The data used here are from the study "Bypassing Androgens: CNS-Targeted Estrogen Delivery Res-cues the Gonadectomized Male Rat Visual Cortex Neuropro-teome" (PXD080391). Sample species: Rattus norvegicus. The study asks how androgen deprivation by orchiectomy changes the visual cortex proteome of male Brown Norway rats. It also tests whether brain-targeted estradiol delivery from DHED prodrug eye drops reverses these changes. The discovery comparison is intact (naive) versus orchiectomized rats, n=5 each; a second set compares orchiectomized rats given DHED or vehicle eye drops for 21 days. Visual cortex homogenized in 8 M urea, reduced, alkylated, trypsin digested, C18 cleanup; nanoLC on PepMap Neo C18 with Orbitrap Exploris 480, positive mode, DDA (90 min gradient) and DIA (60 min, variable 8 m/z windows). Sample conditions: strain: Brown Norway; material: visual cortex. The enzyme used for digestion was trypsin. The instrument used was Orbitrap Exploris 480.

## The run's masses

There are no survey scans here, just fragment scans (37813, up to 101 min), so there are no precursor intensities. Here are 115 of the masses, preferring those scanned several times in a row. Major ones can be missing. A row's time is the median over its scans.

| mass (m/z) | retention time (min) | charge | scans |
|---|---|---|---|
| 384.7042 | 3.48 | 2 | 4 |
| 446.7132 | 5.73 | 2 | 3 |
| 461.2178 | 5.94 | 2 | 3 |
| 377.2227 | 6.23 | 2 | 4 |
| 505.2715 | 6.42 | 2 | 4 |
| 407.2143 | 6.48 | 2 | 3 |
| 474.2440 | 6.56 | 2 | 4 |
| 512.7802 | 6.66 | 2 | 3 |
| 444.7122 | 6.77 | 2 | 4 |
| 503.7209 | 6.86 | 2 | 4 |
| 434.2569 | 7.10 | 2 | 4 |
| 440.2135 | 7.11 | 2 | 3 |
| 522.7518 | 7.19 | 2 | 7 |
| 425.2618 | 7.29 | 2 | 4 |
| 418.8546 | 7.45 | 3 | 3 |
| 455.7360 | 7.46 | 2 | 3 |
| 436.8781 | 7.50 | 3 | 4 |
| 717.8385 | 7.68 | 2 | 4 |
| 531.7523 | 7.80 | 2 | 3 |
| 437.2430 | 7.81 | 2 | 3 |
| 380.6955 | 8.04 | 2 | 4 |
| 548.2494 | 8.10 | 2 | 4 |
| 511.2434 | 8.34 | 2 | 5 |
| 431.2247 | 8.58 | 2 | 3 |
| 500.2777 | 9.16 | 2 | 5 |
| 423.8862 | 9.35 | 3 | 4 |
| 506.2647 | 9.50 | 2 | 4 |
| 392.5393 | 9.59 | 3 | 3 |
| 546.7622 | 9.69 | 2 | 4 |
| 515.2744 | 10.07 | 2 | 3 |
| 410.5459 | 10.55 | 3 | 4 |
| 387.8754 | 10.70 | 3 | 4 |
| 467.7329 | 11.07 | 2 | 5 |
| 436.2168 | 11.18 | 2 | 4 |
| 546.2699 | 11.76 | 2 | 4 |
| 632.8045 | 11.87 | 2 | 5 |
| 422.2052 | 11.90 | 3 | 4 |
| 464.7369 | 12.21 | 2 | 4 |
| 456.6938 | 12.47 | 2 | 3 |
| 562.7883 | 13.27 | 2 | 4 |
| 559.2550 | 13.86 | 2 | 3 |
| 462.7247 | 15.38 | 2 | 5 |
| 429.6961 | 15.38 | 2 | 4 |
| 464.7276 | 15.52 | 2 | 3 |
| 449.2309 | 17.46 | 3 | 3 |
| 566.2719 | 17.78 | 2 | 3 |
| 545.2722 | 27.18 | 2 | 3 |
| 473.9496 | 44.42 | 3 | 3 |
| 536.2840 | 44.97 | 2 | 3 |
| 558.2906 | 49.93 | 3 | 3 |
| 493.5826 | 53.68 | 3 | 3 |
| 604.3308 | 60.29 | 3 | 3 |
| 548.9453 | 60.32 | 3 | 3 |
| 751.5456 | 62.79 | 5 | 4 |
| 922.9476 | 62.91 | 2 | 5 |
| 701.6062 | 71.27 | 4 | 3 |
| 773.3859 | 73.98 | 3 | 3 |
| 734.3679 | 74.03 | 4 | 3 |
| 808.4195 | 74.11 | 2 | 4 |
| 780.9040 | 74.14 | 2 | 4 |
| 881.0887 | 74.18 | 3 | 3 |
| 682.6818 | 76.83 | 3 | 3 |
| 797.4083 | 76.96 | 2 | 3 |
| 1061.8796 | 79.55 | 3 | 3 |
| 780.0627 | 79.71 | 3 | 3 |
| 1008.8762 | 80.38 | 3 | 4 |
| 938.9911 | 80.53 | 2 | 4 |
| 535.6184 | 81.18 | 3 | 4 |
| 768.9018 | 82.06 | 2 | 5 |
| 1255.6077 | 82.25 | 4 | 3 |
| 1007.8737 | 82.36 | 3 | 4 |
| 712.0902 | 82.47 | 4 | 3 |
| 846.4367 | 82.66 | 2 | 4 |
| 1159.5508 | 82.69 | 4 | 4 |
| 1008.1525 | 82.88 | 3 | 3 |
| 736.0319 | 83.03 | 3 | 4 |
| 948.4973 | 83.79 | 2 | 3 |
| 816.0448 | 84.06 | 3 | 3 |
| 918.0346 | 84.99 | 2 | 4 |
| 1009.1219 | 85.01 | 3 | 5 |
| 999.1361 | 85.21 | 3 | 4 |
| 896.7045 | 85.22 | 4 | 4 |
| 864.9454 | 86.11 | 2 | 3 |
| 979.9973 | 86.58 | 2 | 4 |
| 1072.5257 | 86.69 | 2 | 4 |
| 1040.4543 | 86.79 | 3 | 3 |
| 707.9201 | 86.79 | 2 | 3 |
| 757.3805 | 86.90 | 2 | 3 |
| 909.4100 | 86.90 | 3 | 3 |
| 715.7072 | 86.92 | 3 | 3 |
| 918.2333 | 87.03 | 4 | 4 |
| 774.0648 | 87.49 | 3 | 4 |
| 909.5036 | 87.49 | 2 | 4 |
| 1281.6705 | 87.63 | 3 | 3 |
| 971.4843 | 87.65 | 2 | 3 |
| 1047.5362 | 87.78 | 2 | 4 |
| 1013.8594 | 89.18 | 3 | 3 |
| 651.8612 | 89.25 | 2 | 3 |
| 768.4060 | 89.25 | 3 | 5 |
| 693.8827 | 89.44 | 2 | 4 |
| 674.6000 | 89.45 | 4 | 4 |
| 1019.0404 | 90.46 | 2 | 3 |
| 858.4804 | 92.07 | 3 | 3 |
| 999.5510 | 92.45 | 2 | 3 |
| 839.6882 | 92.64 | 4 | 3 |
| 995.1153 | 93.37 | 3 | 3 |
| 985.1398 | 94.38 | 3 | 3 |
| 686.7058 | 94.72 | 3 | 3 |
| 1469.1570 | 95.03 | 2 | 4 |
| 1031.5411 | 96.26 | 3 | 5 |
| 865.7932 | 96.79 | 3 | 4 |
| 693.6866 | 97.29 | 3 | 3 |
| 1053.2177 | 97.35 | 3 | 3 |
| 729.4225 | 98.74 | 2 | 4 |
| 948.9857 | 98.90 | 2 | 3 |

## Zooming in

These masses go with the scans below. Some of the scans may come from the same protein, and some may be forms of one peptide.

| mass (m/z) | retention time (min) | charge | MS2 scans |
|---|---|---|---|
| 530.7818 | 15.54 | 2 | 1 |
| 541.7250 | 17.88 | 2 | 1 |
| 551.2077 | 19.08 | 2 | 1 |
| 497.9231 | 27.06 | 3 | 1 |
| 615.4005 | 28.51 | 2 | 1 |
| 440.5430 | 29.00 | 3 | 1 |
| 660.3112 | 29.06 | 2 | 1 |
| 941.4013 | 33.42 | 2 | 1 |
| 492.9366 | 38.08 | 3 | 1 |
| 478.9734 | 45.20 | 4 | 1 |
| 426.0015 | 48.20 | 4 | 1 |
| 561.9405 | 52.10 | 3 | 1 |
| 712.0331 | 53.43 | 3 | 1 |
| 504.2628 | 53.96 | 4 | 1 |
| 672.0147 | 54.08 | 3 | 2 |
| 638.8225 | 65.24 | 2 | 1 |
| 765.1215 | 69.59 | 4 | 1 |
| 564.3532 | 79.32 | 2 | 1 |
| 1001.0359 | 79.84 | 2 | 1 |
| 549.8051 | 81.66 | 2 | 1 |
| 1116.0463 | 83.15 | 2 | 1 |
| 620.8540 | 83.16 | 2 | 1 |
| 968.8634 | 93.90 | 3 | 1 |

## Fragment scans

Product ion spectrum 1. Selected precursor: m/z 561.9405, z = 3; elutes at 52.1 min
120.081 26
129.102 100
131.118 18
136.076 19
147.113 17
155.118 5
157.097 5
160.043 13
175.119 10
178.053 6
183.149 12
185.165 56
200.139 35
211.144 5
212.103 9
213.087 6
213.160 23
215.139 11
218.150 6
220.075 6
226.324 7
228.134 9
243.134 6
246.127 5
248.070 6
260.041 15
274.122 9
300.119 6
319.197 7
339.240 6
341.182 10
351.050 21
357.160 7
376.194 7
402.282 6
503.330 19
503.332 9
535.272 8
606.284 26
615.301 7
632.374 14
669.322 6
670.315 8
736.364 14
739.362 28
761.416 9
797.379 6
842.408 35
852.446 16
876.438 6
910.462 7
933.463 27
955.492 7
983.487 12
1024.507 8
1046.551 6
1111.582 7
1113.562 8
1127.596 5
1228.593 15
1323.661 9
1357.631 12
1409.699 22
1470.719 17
Candidate: IC[Carbamidomethyl]SPDKMIGFSETAK
Assignment confidence: high, 99%
Source protein: Vesicle-fusing ATPase (Nsf, Q9QUL6)
Identified fragments: 129.102 y(1)-H2O+, 842.408 prec++, 200.139 y(2)-H2O+, 739.362 y(7)+, 120.081 immonium F, 147.113 y(1)+, 852.446 y(8)+, 983.487 y(9)+, 1323.661 y(12)+, 274.122 b(2)+, 535.272 y(5)+, 1111.582 y(10)+, 319.197 y(3)+, 218.150 y(2)+, 246.127 a(2)+

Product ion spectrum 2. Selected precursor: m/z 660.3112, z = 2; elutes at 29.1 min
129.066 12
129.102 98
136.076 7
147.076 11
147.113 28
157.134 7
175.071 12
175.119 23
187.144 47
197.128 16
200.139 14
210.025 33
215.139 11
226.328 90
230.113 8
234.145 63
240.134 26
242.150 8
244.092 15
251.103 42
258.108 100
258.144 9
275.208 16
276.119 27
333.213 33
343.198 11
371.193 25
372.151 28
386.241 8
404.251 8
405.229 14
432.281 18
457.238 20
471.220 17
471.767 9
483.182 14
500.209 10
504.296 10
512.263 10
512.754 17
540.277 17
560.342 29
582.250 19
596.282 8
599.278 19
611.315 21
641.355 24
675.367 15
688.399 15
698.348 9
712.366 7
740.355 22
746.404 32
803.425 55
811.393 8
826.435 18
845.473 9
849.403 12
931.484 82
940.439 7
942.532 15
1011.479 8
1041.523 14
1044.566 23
Candidate: DYQSGQHVMVR
Assignment confidence: fairly high, 90%
Source protein: Vesicle-fusing ATPase (Nsf, Q9QUL6)
Identified fragments: 251.103 a(2)+, 641.355 y(5)+, 175.119 y(1)+, 457.238 y(8)++, 826.435 y(7)+, 512.754 y(9)-NH3++, 405.229 y(3)+, 1041.523 y(9)+, 504.296 y(4)+, 512.263 y(9)-H2O++, 136.076 immonium Y
Apparently also in the isolation window: SSTIQDQQVVSK (2+, m/z 660.34): 147.113 y(1)+, 175.071 b(2)+, 234.145 y(2)+, 276.119 b(3)+, 333.213 y(3)+, 432.281 y(4)+, 560.342 y(5)+, 688.399 y(6)+, 803.425 y(7)+, 931.484 y(8)+, 1044.566 y(9)+

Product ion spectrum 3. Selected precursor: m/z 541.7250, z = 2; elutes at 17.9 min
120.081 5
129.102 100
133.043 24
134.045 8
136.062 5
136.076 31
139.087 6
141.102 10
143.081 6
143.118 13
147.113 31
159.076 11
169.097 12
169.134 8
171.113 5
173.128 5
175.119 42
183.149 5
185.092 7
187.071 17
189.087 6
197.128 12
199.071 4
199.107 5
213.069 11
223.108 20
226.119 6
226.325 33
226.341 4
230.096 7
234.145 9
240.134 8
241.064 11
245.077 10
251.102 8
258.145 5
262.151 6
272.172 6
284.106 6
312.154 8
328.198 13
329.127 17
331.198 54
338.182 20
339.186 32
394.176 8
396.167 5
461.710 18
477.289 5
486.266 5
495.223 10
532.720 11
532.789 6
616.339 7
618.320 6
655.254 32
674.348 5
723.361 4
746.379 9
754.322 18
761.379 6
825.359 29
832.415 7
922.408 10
Candidate: C[Carbamidomethyl]PAVC[Carbamidomethyl]TC[Carbamidomethyl]SK
Assignment confidence: high, 99%
Source protein: Leucine-rich glioma-inactivated protein 1 (Lgi1, Q8K4Y5)
Identified fragments: 129.102 y(1)-H2O+, 655.254 y(5)+, 147.113 y(1)+, 825.359 y(7)+, 133.043 a(1)+, 754.322 y(6)+, 461.710 y(8)++, 329.127 b(3)+, 532.720 prec-H2O++, 495.223 y(4)+, 922.408 y(8)+, 234.145 y(2)+, 394.176 y(3)+, 230.096 a(2)+

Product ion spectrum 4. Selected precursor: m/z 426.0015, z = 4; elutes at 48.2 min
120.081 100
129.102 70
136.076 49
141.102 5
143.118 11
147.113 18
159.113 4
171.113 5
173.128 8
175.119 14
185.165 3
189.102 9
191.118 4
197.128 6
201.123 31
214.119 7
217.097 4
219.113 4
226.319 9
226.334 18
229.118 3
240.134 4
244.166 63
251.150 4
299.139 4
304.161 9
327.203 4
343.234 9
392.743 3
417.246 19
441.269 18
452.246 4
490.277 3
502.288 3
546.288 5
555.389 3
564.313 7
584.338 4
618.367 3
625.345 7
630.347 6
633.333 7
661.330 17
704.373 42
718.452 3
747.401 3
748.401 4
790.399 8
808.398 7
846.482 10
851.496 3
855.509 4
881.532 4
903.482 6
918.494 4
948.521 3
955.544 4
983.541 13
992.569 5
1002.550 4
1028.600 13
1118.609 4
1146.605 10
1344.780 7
Candidate: DIKPAALHHYLVVPK
Assignment confidence: high, 99%
Source protein: Adenosine 5'-monophosphoramidase HINT3 (Hint3, Q8K3P7)
Identified fragments: 129.102 y(1)-H2O+, 244.166 y(2)+, 136.076 immonium Y, 201.123 a(2)+, 147.113 y(1)+, 983.541 b(9)+, 846.482 b(8)+, 1146.605 b(10)+, 343.234 y(3)+, 1344.780 y(12)+, 630.347 b(11)++, 992.569 y(8)+, 955.544 a(9)+, 1118.609 a(10)+, 240.134 PAA internal, 855.509 y(7)+, 555.389 y(5)+, 229.118 b(2)+, 718.452 y(6)+, 490.277 PAALH internal

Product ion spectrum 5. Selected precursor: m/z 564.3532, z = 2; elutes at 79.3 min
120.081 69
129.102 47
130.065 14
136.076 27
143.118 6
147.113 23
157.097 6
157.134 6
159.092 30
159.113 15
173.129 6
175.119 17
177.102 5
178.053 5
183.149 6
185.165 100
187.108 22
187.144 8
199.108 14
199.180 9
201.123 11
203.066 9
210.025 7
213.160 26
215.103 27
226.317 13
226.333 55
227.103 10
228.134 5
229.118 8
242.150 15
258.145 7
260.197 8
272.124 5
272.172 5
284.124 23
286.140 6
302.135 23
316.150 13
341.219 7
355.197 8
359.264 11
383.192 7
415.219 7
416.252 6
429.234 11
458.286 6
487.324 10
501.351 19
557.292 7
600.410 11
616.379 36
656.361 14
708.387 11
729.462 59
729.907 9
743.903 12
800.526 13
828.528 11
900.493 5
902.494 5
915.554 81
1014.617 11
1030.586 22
Candidate: LVDSLLQVLK
Assignment confidence: high, 99%
Source protein: Gastrin-releasing peptide (Grp, P24393)
Identified fragments: 185.165 a(2)+, 915.554 y(8)+, 129.102 y(1)-H2O+, 213.160 b(2)+, 284.124 VDS-H2O internal, 302.135 VDS internal, 147.113 y(1)+, 800.526 y(7)+, 316.150 DSL internal, 429.234 DSLL internal, 1014.617 y(9)+, 359.264 y(3)+, 600.410 y(5)+, 487.324 y(4)+, 260.197 y(2)+, 415.219 b(4)+, 341.219 LQV internal, 458.286 y(8)++

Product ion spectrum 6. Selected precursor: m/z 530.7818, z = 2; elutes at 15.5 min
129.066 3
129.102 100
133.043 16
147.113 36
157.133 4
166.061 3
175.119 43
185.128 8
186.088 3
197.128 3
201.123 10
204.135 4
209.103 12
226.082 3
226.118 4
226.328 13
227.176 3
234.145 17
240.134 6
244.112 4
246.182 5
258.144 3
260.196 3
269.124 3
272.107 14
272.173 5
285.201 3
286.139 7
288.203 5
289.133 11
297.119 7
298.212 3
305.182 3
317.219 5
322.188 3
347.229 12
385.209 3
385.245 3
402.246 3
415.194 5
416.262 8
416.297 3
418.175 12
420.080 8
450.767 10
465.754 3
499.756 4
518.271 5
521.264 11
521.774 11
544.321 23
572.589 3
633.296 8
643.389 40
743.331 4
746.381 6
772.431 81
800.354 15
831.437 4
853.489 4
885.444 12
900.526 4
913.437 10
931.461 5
Candidate: C[Carbamidomethyl]KEVQQIR
Assignment confidence: high, 99%
Source protein: Microtubule-associated protein 1 light chain 3 alpha (Map1lc3a, Q6XVN8)
Identified fragments: 772.431 y(6)+, 175.119 y(1)+, 643.389 y(5)+, 544.321 y(4)+, 133.043 a(1)+, 272.107 b(2)-NH3+, 418.175 b(3)+, 289.133 b(2)+, 521.774 prec-H2O++, 450.767 y(7)++, 416.262 y(3)+, 240.134 KE-H2O internal, 288.203 y(2)+, 900.526 y(7)+, 258.144 KE internal

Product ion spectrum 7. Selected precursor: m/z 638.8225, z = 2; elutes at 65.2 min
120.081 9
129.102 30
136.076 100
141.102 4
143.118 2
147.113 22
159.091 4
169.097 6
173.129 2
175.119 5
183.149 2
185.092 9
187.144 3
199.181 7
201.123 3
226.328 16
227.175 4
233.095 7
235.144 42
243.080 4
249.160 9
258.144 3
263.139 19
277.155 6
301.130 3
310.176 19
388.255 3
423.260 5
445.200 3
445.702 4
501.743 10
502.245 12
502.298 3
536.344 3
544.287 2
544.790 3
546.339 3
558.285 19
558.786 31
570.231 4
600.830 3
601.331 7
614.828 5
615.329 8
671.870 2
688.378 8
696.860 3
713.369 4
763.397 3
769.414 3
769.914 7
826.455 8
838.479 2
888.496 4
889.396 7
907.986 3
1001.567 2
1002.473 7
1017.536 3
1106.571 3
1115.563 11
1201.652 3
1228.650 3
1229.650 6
Candidate: SC[Carbamidomethyl]DILWNIQK
Assignment confidence: fairly high, 90%
Source protein: L-lactate dehydrogenase C chain (Ldhc, P19629)
Identified fragments: 129.102 y(1)-H2O+, 147.113 y(1)+, 688.378 y(5)+, 1002.473 b(8)+, 159.091 immonium W, 502.298 y(4)+, 258.144 y(2)-NH3+, 388.255 y(3)+

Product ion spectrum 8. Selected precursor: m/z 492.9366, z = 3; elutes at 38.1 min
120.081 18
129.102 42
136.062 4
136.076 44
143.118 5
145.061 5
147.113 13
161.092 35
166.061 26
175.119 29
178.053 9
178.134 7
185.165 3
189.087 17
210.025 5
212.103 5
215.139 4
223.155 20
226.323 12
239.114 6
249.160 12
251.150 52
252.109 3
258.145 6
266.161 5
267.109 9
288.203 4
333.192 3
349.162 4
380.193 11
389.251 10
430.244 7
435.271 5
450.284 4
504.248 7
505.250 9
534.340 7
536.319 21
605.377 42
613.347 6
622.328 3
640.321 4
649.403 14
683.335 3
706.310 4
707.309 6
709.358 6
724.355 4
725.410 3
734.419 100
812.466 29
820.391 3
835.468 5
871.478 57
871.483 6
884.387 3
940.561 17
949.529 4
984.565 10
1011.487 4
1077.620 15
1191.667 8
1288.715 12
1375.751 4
Candidate: TSPNHKYIFTLR
Assignment confidence: high, 99%
Source protein: Vesicle-fusing ATPase (Nsf, Q9QUL6)
Identified fragments: 136.076 immonium Y, 161.092 a(2)+, 175.119 y(1)+, 812.466 y(6)+, 536.319 y(4)+, 120.081 immonium F, 189.087 b(2)+, 940.561 y(7)+, 1077.620 y(8)+, 649.403 y(5)+, 1288.715 y(10)+, 389.251 y(3)+, 1191.667 y(9)+, 430.244 y(10)+++, 258.145 a(3)+, 349.162 PNH internal, 288.203 y(2)+, 640.321 PNHKY internal, 1375.751 y(11)+

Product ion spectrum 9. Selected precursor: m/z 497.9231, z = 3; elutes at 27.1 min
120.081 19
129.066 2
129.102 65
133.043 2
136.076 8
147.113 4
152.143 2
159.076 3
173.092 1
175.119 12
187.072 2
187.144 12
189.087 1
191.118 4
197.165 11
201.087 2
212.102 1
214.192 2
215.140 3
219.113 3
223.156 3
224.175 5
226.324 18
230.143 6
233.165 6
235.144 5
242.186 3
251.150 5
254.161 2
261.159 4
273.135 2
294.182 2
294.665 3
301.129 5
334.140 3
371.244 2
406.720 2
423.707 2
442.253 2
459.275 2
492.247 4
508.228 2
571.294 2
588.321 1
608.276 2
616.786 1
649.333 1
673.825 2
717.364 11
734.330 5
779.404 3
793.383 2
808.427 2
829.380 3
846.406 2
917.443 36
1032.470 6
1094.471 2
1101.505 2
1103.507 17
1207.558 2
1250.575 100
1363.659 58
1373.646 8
Candidate: KLFADAEEEQRR
Assignment confidence: high, 99%
Source protein: Vesicle-fusing ATPase (Nsf, Q9QUL6)
Identified fragments: 1250.575 y(10)+, 1363.659 y(11)+, 917.443 y(7)+, 120.081 immonium F, 1103.507 y(9)+, 175.119 y(1)+, 717.364 y(5)+, 233.165 LF-CO internal, 1032.470 y(8)+, 230.143 y(3)++, 224.175 b(2)-H2O+, 261.159 LF internal, 191.118 FA-CO internal, 492.247 prec-NH3+++, 829.380 y(6)-NH3+, 334.140 FAD internal, 242.186 b(2)+, 219.113 FA internal, 159.076 AD-CO internal, 294.665 y(4)++, 214.192 a(2)+, 442.253 y(3)-NH3+, 571.294 y(4)-NH3+, 187.072 AD internal, 846.406 y(6)+, 459.275 y(3)+, 201.087 AE internal, 673.825 y(11)-NH3++, 508.228 y(8)-NH3++, 423.707 y(6)++, 371.244 b(3)-H2O+, 588.321 y(4)+, 616.786 y(10)-H2O++, 173.092 AE-CO internal

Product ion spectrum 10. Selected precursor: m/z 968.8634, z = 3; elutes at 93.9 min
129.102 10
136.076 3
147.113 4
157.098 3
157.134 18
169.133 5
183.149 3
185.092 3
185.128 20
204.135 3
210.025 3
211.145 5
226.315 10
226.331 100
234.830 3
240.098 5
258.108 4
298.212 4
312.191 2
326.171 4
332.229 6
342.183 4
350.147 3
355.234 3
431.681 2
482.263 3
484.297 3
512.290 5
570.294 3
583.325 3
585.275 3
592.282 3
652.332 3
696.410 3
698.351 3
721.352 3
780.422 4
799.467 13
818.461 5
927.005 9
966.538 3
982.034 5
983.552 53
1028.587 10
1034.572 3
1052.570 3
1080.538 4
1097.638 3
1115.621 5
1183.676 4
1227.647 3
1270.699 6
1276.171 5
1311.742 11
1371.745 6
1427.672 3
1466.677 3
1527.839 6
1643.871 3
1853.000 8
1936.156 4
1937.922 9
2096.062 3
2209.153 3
Candidate: AILGPMLLDQPLDGVTSSLPSPEQLKGK
Assignment confidence: high, 99%
Source protein: Phosphoinositide phospholipase C (Plcd1, A0A8I5Y0I7)
Identified fragments: 983.552 y(9)+, 185.128 b(2)+, 157.134 a(2)+, 799.467 y(7)+, 129.102 y(1)-H2O+, 927.005 y(18)++, 1853.000 y(18)+, 1527.839 y(15)+, 1371.745 y(13)+, 1270.699 y(12)+, 332.229 y(3)+, 240.098 EQ-H2O internal, 982.034 y(19)-H2O++, 211.145 PL internal, 326.171 PLD internal, 1183.676 y(11)+, 342.183 PML internal, 147.113 y(1)+, 298.212 b(3)+, 258.108 EQ internal, 696.410 b(7)+, 482.263 PLDGV internal, 1034.572 b(10)-H2O+, 652.332 PSPEQL internal, 2209.153 y(21)+, 583.325 b(6)+, 698.351 PMLLDQ internal, 570.294 PMLLD internal, 157.098 GV internal, 355.234 b(4)+, 204.135 y(2)+, 183.149 PL-CO internal, 185.092 PS internal

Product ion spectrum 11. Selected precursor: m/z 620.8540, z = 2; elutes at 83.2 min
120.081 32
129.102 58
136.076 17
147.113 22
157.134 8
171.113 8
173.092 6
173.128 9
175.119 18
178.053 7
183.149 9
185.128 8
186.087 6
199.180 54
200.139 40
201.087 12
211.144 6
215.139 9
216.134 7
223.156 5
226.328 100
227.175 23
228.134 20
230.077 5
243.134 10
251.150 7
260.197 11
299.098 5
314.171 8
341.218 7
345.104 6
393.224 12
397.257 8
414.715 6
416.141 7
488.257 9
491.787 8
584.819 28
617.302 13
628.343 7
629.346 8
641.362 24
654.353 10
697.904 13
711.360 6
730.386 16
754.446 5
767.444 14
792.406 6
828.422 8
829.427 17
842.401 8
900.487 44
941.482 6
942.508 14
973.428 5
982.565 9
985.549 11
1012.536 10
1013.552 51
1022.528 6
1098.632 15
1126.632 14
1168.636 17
Candidate: NLLGLLEAAGNR
Assignment confidence: high, 99%
Source protein: Gastrin-releasing peptide (Grp, P24393)
Identified fragments: 900.487 y(9)+, 200.139 a(2)+, 228.134 b(2)+, 175.119 y(1)+, 730.386 y(7)+, 617.302 y(6)+, 488.257 y(5)+, 341.218 b(3)+
Apparently also in the isolation window: LIANDDMAELLLGESKLEQHLK (4+, m/z 620.83): 147.113 y(1)+, 227.175 b(2)+, 260.197 y(2)+, 397.257 y(3)+, 654.353 y(5)+, 767.444 y(6)+, 973.428 b(9)+, 982.565 y(8)+, 1168.636 y(10)+

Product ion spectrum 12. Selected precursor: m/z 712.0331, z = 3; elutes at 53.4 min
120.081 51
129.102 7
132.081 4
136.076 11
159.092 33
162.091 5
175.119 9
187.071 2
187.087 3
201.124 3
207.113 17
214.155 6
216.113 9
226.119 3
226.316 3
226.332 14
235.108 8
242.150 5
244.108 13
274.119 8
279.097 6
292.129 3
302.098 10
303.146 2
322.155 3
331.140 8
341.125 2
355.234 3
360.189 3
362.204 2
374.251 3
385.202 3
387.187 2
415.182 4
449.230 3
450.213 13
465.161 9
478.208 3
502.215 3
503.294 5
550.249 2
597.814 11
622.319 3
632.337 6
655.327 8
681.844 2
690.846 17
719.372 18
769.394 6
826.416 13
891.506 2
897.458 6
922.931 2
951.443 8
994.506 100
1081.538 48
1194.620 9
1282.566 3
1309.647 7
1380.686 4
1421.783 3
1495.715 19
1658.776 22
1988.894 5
Candidate: QLIVGVNKMDSTEPPYSQK
Assignment confidence: fairly high, 90%
Source protein: Elongation factor 1-alpha 1 (Eef1a1, P62630)
Identified fragments: 719.372 y(6)+, 136.076 immonium Y, 129.102 y(1)-H2O+, 214.155 a(2)+, 242.150 b(2)+, 415.182 STEP internal, 360.189 y(6)++, 622.319 y(5)+, 355.234 b(3)+, 1282.566 y(11)+, 362.204 y(3)+

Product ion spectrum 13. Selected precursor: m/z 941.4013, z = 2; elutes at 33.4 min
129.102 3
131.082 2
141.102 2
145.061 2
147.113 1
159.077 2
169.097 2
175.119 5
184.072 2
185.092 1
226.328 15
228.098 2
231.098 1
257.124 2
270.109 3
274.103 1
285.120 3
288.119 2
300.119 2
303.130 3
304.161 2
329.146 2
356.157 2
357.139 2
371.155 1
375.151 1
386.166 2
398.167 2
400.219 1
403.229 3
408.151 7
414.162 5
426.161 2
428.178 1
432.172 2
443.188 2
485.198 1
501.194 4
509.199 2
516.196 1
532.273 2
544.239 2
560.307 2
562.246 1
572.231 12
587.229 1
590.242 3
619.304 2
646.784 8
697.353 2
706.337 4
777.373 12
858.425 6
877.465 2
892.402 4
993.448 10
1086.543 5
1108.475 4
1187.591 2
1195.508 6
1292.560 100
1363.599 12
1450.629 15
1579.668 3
Candidate: GSGTESAPSDTDASSEVER
Assignment confidence: high, 99%
Source protein: Tectonin beta-propeller repeat-containing protein 1 (Tecpr1, Q3ZBA0)
Identified fragments: 1292.560 y(12)+, 1450.629 y(14)+, 1363.599 y(13)+, 572.231 b(7)-H2O+, 777.373 y(7)+, 993.448 y(9)+, 646.784 y(12)++, 1195.508 y(11)+, 175.119 y(1)+, 414.162 b(5)-H2O+, 892.402 y(8)+, 1108.475 y(10)+, 706.337 y(6)+, 501.194 b(6)-H2O+, 590.242 b(7)+, 285.120 b(4)-H2O+, 270.109 GTE-H2O internal, 1579.668 y(15)+, 403.229 y(3)+, 303.130 b(4)+, 300.119 PSD internal, 159.077 GT internal, 432.172 b(5)+, 169.097 AP internal, 131.082 GT-CO internal, 619.304 y(5)+, 288.119 GTE internal, 532.273 y(4)+, 304.161 y(2)+, 184.072 b(3)-H2O+, 145.061 b(2)+, 141.102 AP-CO internal, 231.098 TE internal, 516.196 PSDTD internal, 371.155 APSD internal, 375.151 SGTE internal, 587.229 PSDTDA internal, 185.092 PS internal, 274.103 DAS internal, 562.246 a(7)+

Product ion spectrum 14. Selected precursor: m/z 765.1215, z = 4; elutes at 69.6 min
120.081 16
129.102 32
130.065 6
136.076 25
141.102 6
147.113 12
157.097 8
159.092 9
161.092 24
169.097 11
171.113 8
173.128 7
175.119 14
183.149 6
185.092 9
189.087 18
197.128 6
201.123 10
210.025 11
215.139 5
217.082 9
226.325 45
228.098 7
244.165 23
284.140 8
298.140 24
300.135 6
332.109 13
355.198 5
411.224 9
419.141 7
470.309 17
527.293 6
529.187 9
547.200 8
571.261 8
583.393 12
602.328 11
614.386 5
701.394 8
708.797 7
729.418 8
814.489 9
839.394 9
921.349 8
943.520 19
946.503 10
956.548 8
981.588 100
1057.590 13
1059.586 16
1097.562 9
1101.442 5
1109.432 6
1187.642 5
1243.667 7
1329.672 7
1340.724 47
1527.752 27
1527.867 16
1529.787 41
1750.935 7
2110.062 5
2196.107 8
Candidate: TSGPDEC[Carbamidomethyl]HGPAPTPAELPWTNIDLKEPK
Assignment confidence: fairly high, 90%
Source protein: Tectonin beta-propeller repeat-containing protein 1 (Tecpr1, Q3ZBA0)
Identified fragments: 1340.724 y(11)+, 129.102 y(1)-H2O+, 161.092 a(2)+, 298.140 PAE internal, 244.165 y(2)+, 189.087 b(2)+, 1057.590 y(9)+, 147.113 y(1)+, 159.092 immonium W, 411.224 PAEL internal, 729.418 y(6)+, 956.548 y(8)+, 228.098 b(3)-H2O+, 1750.935 y(15)+, 1243.667 y(10)+, 1109.432 b(11)+, 355.198 y(3)-H2O+, 614.386 y(5)+

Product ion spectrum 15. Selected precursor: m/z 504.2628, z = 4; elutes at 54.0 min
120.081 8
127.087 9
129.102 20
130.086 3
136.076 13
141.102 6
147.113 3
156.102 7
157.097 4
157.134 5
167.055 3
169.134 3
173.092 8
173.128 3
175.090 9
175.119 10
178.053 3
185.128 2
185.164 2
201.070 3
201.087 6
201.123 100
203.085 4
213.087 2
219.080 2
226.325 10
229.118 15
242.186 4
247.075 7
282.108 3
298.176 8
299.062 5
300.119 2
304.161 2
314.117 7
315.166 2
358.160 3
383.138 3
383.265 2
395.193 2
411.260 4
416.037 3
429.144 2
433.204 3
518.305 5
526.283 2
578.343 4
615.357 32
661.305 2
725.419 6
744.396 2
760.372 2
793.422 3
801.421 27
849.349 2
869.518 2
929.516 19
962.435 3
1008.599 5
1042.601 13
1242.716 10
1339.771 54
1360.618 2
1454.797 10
Candidate: DIEAMDPSILKGEPASGKR
Assignment confidence: high, 99%
Source protein: Vesicle-fusing ATPase (Nsf, Q9QUL6)
Identified fragments: 201.123 a(2)+, 1339.771 y(13)+, 615.357 y(6)+, 801.421 y(8)+, 929.516 y(9)+, 229.118 b(2)+, 1042.601 y(10)+, 1454.797 y(14)+, 1242.716 y(12)+, 175.119 y(1)+, 175.090 AM-CO internal, 173.092 EA-CO internal, 298.176 PSI internal, 247.075 MD internal, 201.087 EA internal, 518.305 y(5)+, 242.186 LK internal, 411.260 PSIL internal, 203.085 AM internal, 578.343 y(11)++, 358.160 b(3)+, 793.422 y(15)++, 282.108 DPS-H2O internal, 219.080 MD-CO internal, 300.119 DPS internal, 315.166 KGE internal, 744.396 y(7)+, 213.087 DP internal

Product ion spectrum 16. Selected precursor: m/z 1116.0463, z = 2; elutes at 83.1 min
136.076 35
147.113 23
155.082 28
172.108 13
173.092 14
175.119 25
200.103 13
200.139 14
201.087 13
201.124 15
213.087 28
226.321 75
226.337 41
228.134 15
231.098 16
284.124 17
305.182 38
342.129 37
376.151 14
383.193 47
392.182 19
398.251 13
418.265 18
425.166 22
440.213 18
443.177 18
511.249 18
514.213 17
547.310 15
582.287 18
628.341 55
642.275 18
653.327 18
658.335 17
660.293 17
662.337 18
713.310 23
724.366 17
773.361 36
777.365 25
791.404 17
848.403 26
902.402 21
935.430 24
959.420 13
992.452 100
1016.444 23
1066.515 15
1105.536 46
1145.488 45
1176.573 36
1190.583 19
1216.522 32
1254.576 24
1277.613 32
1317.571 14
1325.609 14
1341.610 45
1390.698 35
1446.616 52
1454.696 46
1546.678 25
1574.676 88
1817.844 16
Candidate: unknown

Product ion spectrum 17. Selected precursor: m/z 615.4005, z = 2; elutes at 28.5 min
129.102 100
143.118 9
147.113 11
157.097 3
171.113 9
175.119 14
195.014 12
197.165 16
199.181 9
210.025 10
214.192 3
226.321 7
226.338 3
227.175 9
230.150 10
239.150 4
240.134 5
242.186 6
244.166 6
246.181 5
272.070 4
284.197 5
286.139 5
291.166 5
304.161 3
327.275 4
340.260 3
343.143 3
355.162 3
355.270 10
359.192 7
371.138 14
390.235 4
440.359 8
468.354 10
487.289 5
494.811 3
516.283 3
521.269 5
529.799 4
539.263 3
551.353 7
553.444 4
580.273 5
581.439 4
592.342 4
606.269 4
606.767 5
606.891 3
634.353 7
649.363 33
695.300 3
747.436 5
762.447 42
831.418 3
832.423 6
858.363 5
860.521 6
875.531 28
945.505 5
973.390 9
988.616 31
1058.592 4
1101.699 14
Candidate: KLLIIGTTSRK
Assignment confidence: high, 99%
Source protein: Vesicle-fusing ATPase (Nsf, Q9QUL6)
Identified fragments: 129.102 y(1)-H2O+, 762.447 y(7)+, 649.363 y(6)+, 988.616 y(9)+, 875.531 y(8)+, 1101.699 y(10)+, 147.113 y(1)+, 468.354 b(4)+, 355.270 b(3)+, 440.359 a(4)+, 551.353 y(10)++, 242.186 b(2)+, 284.197 IIG internal, 581.439 b(5)+, 592.342 y(5)+, 327.275 a(3)+, 553.444 a(5)+, 214.192 a(2)+, 494.811 y(9)++, 340.260 LLI internal, 606.891 prec-NH3++

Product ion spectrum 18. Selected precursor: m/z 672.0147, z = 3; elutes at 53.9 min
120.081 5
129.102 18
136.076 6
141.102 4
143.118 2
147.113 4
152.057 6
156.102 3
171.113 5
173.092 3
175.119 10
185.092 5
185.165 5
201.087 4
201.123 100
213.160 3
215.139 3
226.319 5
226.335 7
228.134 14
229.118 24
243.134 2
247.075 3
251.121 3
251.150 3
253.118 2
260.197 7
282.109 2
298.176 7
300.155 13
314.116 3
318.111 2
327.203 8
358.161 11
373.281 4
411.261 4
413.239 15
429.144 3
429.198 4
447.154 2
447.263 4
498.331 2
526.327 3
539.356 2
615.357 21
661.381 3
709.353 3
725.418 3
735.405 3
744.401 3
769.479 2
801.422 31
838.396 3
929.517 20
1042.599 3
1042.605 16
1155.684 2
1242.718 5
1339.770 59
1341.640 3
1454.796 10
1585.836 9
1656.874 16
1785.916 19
The same neutral mass as scan 15, at another charge and at about the same time. Recurring here: scan 15's y(6)+, y(7)+, y(8)+, y(9)+, y(10)+, y(12)+, y(13)+ and y(14)+.
Candidate: DIEAMDPSILKGEPASGKR
Assignment confidence: high, 99%
Source protein: Vesicle-fusing ATPase (Nsf, Q9QUL6)
Identified fragments: 201.123 a(2)+, 1339.770 y(13)+, 801.422 y(8)+, 229.118 b(2)+, 615.357 y(6)+, 929.517 y(9)+, 1785.916 y(17)+, 1656.874 y(16)+, 358.161 b(3)+, 175.119 y(1)+, 1454.796 y(14)+, 1585.836 y(15)+, 298.176 PSI internal, 1242.718 y(12)+, 185.092 PS internal, 201.087 EA internal, 429.198 b(4)+, 411.261 PSIL internal, 447.263 y(4)+, 744.401 y(7)+, 173.092 EA-CO internal, 661.381 y(13)-H2O++, 247.075 MD internal, 1042.599 y(10)+, 215.139 IE-CO internal, 539.356 PSILK internal, 243.134 IE internal, 447.154 EAMD internal, 1155.684 y(11)+, 318.111 AMD internal

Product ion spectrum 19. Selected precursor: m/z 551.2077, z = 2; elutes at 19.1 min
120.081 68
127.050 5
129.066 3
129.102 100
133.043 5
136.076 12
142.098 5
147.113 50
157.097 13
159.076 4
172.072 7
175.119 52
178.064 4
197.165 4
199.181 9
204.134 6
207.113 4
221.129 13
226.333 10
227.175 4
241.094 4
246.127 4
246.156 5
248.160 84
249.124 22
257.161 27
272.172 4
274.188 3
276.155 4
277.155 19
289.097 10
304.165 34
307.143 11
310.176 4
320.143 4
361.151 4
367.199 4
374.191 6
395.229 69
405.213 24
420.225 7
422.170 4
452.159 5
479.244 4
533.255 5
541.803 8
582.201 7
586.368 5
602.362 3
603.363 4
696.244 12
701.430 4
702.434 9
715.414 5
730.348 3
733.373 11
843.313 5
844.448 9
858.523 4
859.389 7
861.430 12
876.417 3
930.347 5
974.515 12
Candidate: GNSFNC[Carbamidomethyl]DC[Carbamidomethyl]K
Assignment confidence: high, 99%
Source protein: Leucine-rich glioma-inactivated protein 1 (Lgi1, Q8K4Y5)
Identified fragments: 129.102 y(1)-H2O+, 120.081 immonium F, 147.113 y(1)+, 696.244 y(5)+, 307.143 y(2)+, 172.072 b(2)+, 582.201 y(4)+, 843.313 y(6)+, 930.347 y(7)+, 133.043 immonium C(cam), 241.094 b(3)-H2O+, 422.170 y(3)+
Apparently also in the isolation window: KLQSLEQEK (2+, m/z 551.81): 276.155 y(2)+, 533.255 y(4)+, 733.373 y(6)+, 861.430 y(7)+, 974.515 y(8)+

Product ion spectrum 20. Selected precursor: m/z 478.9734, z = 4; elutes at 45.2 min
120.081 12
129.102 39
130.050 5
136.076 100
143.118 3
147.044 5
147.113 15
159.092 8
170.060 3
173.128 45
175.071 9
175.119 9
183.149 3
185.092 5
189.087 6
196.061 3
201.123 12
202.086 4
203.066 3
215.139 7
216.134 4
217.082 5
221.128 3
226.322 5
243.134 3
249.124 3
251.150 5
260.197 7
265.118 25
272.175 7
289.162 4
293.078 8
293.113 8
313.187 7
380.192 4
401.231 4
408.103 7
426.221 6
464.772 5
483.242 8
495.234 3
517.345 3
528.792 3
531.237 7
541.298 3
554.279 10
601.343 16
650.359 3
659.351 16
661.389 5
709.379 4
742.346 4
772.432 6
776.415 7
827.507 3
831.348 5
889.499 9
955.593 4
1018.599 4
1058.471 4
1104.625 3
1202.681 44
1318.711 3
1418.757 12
Candidate: DSGGISDRDLEDVAGHGGR
Assignment confidence: fairly high, 90%
Source protein: Cd99 protein (Cd99, B4F7A5)
Identified fragments: 554.279 y(6)+, 175.119 y(1)+, 175.071 a(2)+, 483.242 y(5)+, 426.221 y(4)+, 742.346 y(14)++, 289.162 y(3)+, 495.234 y(14)+++, 203.066 b(2)+
Apparently also in the isolation window: YESLTDPSKLDSGKELK (4+, m/z 478.25): 147.113 y(1)+, 260.197 y(2)+, 293.113 b(2)+, 661.389 y(6)+, 776.415 y(7)+, 889.499 y(8)+, 1104.625 y(10)+

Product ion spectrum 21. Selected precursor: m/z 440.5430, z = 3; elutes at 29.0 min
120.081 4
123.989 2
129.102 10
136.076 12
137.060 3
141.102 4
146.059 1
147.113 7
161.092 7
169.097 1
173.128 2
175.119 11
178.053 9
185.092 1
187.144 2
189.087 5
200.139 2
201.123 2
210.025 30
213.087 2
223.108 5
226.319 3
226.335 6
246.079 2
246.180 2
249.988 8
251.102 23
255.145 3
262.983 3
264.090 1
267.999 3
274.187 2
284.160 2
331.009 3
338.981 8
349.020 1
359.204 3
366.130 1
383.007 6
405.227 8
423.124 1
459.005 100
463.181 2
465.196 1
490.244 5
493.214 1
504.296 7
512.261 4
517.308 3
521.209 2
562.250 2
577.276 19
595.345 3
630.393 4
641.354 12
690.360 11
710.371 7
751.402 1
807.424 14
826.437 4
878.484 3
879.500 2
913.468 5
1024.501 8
Same neutral mass as scan 2, at another charge and at about the same time. The peaks in common include that scan's y(1)+, y(3)+, y(4)+, y(5)+ and y(7)+.
Candidate: DYQSGQHVMVR
Assignment confidence: high, 99%
Source protein: Vesicle-fusing ATPase (Nsf, Q9QUL6)
Identified fragments: 251.102 a(2)+, 136.076 immonium Y, 641.354 y(5)+, 175.119 y(1)+, 1024.501 y(9)-NH3+, 405.227 y(3)+, 504.296 y(4)+, 913.468 y(8)+, 512.261 y(9)-H2O++, 826.437 y(7)+, 274.187 y(2)+
Apparently also in the isolation window: STLSMSPR (2+, m/z 439.72): 189.087 b(2)+, 359.204 y(3)+, 490.244 y(4)+, 577.276 y(5)+, 690.360 y(6)+

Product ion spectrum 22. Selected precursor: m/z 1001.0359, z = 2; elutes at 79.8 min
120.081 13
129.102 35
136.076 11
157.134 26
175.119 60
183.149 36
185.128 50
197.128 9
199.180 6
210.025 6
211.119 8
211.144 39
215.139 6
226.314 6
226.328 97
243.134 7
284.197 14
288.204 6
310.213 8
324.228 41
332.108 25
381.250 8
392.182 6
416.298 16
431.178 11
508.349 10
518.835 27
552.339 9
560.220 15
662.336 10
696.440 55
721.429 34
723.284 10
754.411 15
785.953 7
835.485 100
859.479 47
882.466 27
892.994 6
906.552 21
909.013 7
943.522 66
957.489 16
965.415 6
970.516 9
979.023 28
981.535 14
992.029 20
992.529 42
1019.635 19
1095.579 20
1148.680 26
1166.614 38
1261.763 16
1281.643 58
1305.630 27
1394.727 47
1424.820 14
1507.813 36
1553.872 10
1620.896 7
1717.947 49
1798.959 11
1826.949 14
Candidate: DTDVEYLEIARPPLTLR
Assignment confidence: high, 99%
Source protein: Leucine-rich glioma-inactivated protein 1 (Lgi1, Q8K4Y5)
Identified fragments: 835.485 y(14)++, 943.522 y(16)++, 175.119 y(1)+, 696.440 y(6)+, 185.128 IA internal, 992.529 prec-NH3++, 211.144 PL internal, 183.149 PL-CO internal, 721.429 y(12)++, 1305.630 b(11)+, 518.835 y(9)++, 157.134 IA-CO internal, 1148.680 y(10)-NH3+, 332.108 b(3)+, 906.552 y(8)-NH3+, 992.029 prec-H2O++, 1019.635 y(9)-NH3+, 1261.763 y(11)-NH3+, 560.220 b(5)+, 1826.949 b(16)+, 1424.820 y(12)-NH3+, 1798.959 a(16)+, 136.076 immonium Y, 431.178 b(4)+, 723.284 b(6)+, 1553.872 y(13)-NH3+, 197.128 LT-H2O internal, 243.134 LE internal, 785.953 y(13)++, 965.415 b(8)+, 892.994 y(15)++, 215.139 LT internal, 288.204 y(2)+, 392.182 VEY internal

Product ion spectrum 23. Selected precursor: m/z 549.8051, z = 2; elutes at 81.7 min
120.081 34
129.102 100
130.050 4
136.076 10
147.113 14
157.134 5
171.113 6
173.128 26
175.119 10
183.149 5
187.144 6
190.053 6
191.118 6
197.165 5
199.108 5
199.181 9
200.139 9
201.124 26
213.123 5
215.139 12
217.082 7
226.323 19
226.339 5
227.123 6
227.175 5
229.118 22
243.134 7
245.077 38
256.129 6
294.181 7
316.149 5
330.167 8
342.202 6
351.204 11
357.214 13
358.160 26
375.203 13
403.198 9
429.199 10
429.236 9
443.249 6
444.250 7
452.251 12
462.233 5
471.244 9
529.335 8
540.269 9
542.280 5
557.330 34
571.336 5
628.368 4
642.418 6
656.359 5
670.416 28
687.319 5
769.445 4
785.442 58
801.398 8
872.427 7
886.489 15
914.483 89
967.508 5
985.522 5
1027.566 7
Candidate: LEGEIKVPDV
Assignment confidence: fairly high, 90%
Source protein: AHNAK nucleoprotein (Ahnak, A0ABK0LFP9)
Identified fragments: 557.330 y(5)+, 670.416 y(6)+, 215.139 a(2)+, 429.199 b(4)+, 429.236 y(4)+, 330.167 y(3)+, 243.134 b(2)+, 967.508 y(9)-H2O+, 542.280 b(5)+, 985.522 y(9)+, 769.445 b(7)+

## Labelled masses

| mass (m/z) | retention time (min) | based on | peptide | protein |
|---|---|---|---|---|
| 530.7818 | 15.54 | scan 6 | C[Carbamidomethyl]KEVQQIR | Map1lc3a |
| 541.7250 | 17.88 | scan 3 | C[Carbamidomethyl]PAVC[Carbamidomethyl]TC[Carbamidomethyl]SK | Lgi1 |
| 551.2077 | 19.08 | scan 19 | GNSFNC[Carbamidomethyl]DC[Carbamidomethyl]K | Lgi1 |
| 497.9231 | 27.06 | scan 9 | KLFADAEEEQRR | Nsf |
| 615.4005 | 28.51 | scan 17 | KLLIIGTTSRK | Nsf |
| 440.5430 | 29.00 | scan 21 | DYQSGQHVMVR | Nsf |
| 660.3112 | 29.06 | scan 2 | DYQSGQHVMVR | Nsf |
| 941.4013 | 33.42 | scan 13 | GSGTESAPSDTDASSEVER | Tecpr1 |
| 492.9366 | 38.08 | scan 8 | TSPNHKYIFTLR | Nsf |
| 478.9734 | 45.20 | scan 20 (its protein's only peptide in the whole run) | DSGGISDRDLEDVAGHGGR | Cd99 (rests on one peptide) |
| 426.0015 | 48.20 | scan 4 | DIKPAALHHYLVVPK | Hint3 |
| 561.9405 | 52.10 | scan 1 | IC[Carbamidomethyl]SPDKMIGFSETAK | Nsf |
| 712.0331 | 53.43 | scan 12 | QLIVGVNKMDSTEPPYSQK | Eef1a1 |
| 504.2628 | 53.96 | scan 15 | DIEAMDPSILKGEPASGKR | Nsf |
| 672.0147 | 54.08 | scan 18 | DIEAMDPSILKGEPASGKR | Nsf |
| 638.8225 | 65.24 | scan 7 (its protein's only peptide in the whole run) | SC[Carbamidomethyl]DILWNIQK | Ldhc (rests on one peptide) |
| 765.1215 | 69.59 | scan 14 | TSGPDEC[Carbamidomethyl]HGPAPTPAELPWTNIDLKEPK | Tecpr1 |
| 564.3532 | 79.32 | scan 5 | LVDSLLQVLK | Grp |
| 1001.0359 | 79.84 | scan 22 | DTDVEYLEIARPPLTLR | Lgi1 |
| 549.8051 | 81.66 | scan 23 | LEGEIKVPDV | Ahnak |
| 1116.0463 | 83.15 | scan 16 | no label | - |
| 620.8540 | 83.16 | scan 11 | NLLGLLEAAGNR | Grp |
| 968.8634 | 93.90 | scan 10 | AILGPMLLDQPLDGVTSSLPSPEQLKGK | Plcd1 |

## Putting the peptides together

- Scans 1, 2, 8, 9, 15, 17, 18 and 21: 6 peptides of Vesicle-fusing ATPase (Nsf, Q9QUL6). These scans cover residues 28-50, 151-169, 304-315, 567-581 and 639-649 of its 744 residues.
- Scans 3, 19 and 22: 3 peptides of Leucine-rich glioma-inactivated protein 1 (Lgi1, Q8K4Y5). These scans cover residues 42-50, 172-180 and 379-395 of its 557 residues.
- Scans 5 and 11: 2 peptides of Gastrin-releasing peptide (Grp, P24393). These scans cover residues 87-98 and 131-140 of its 147 residues.
- Scans 13 and 14: 2 peptides of Tectonin beta-propeller repeat-containing protein 1 (Tecpr1, Q3ZBA0). These scans cover residues 405-423 and 474-501 of its 1166 residues.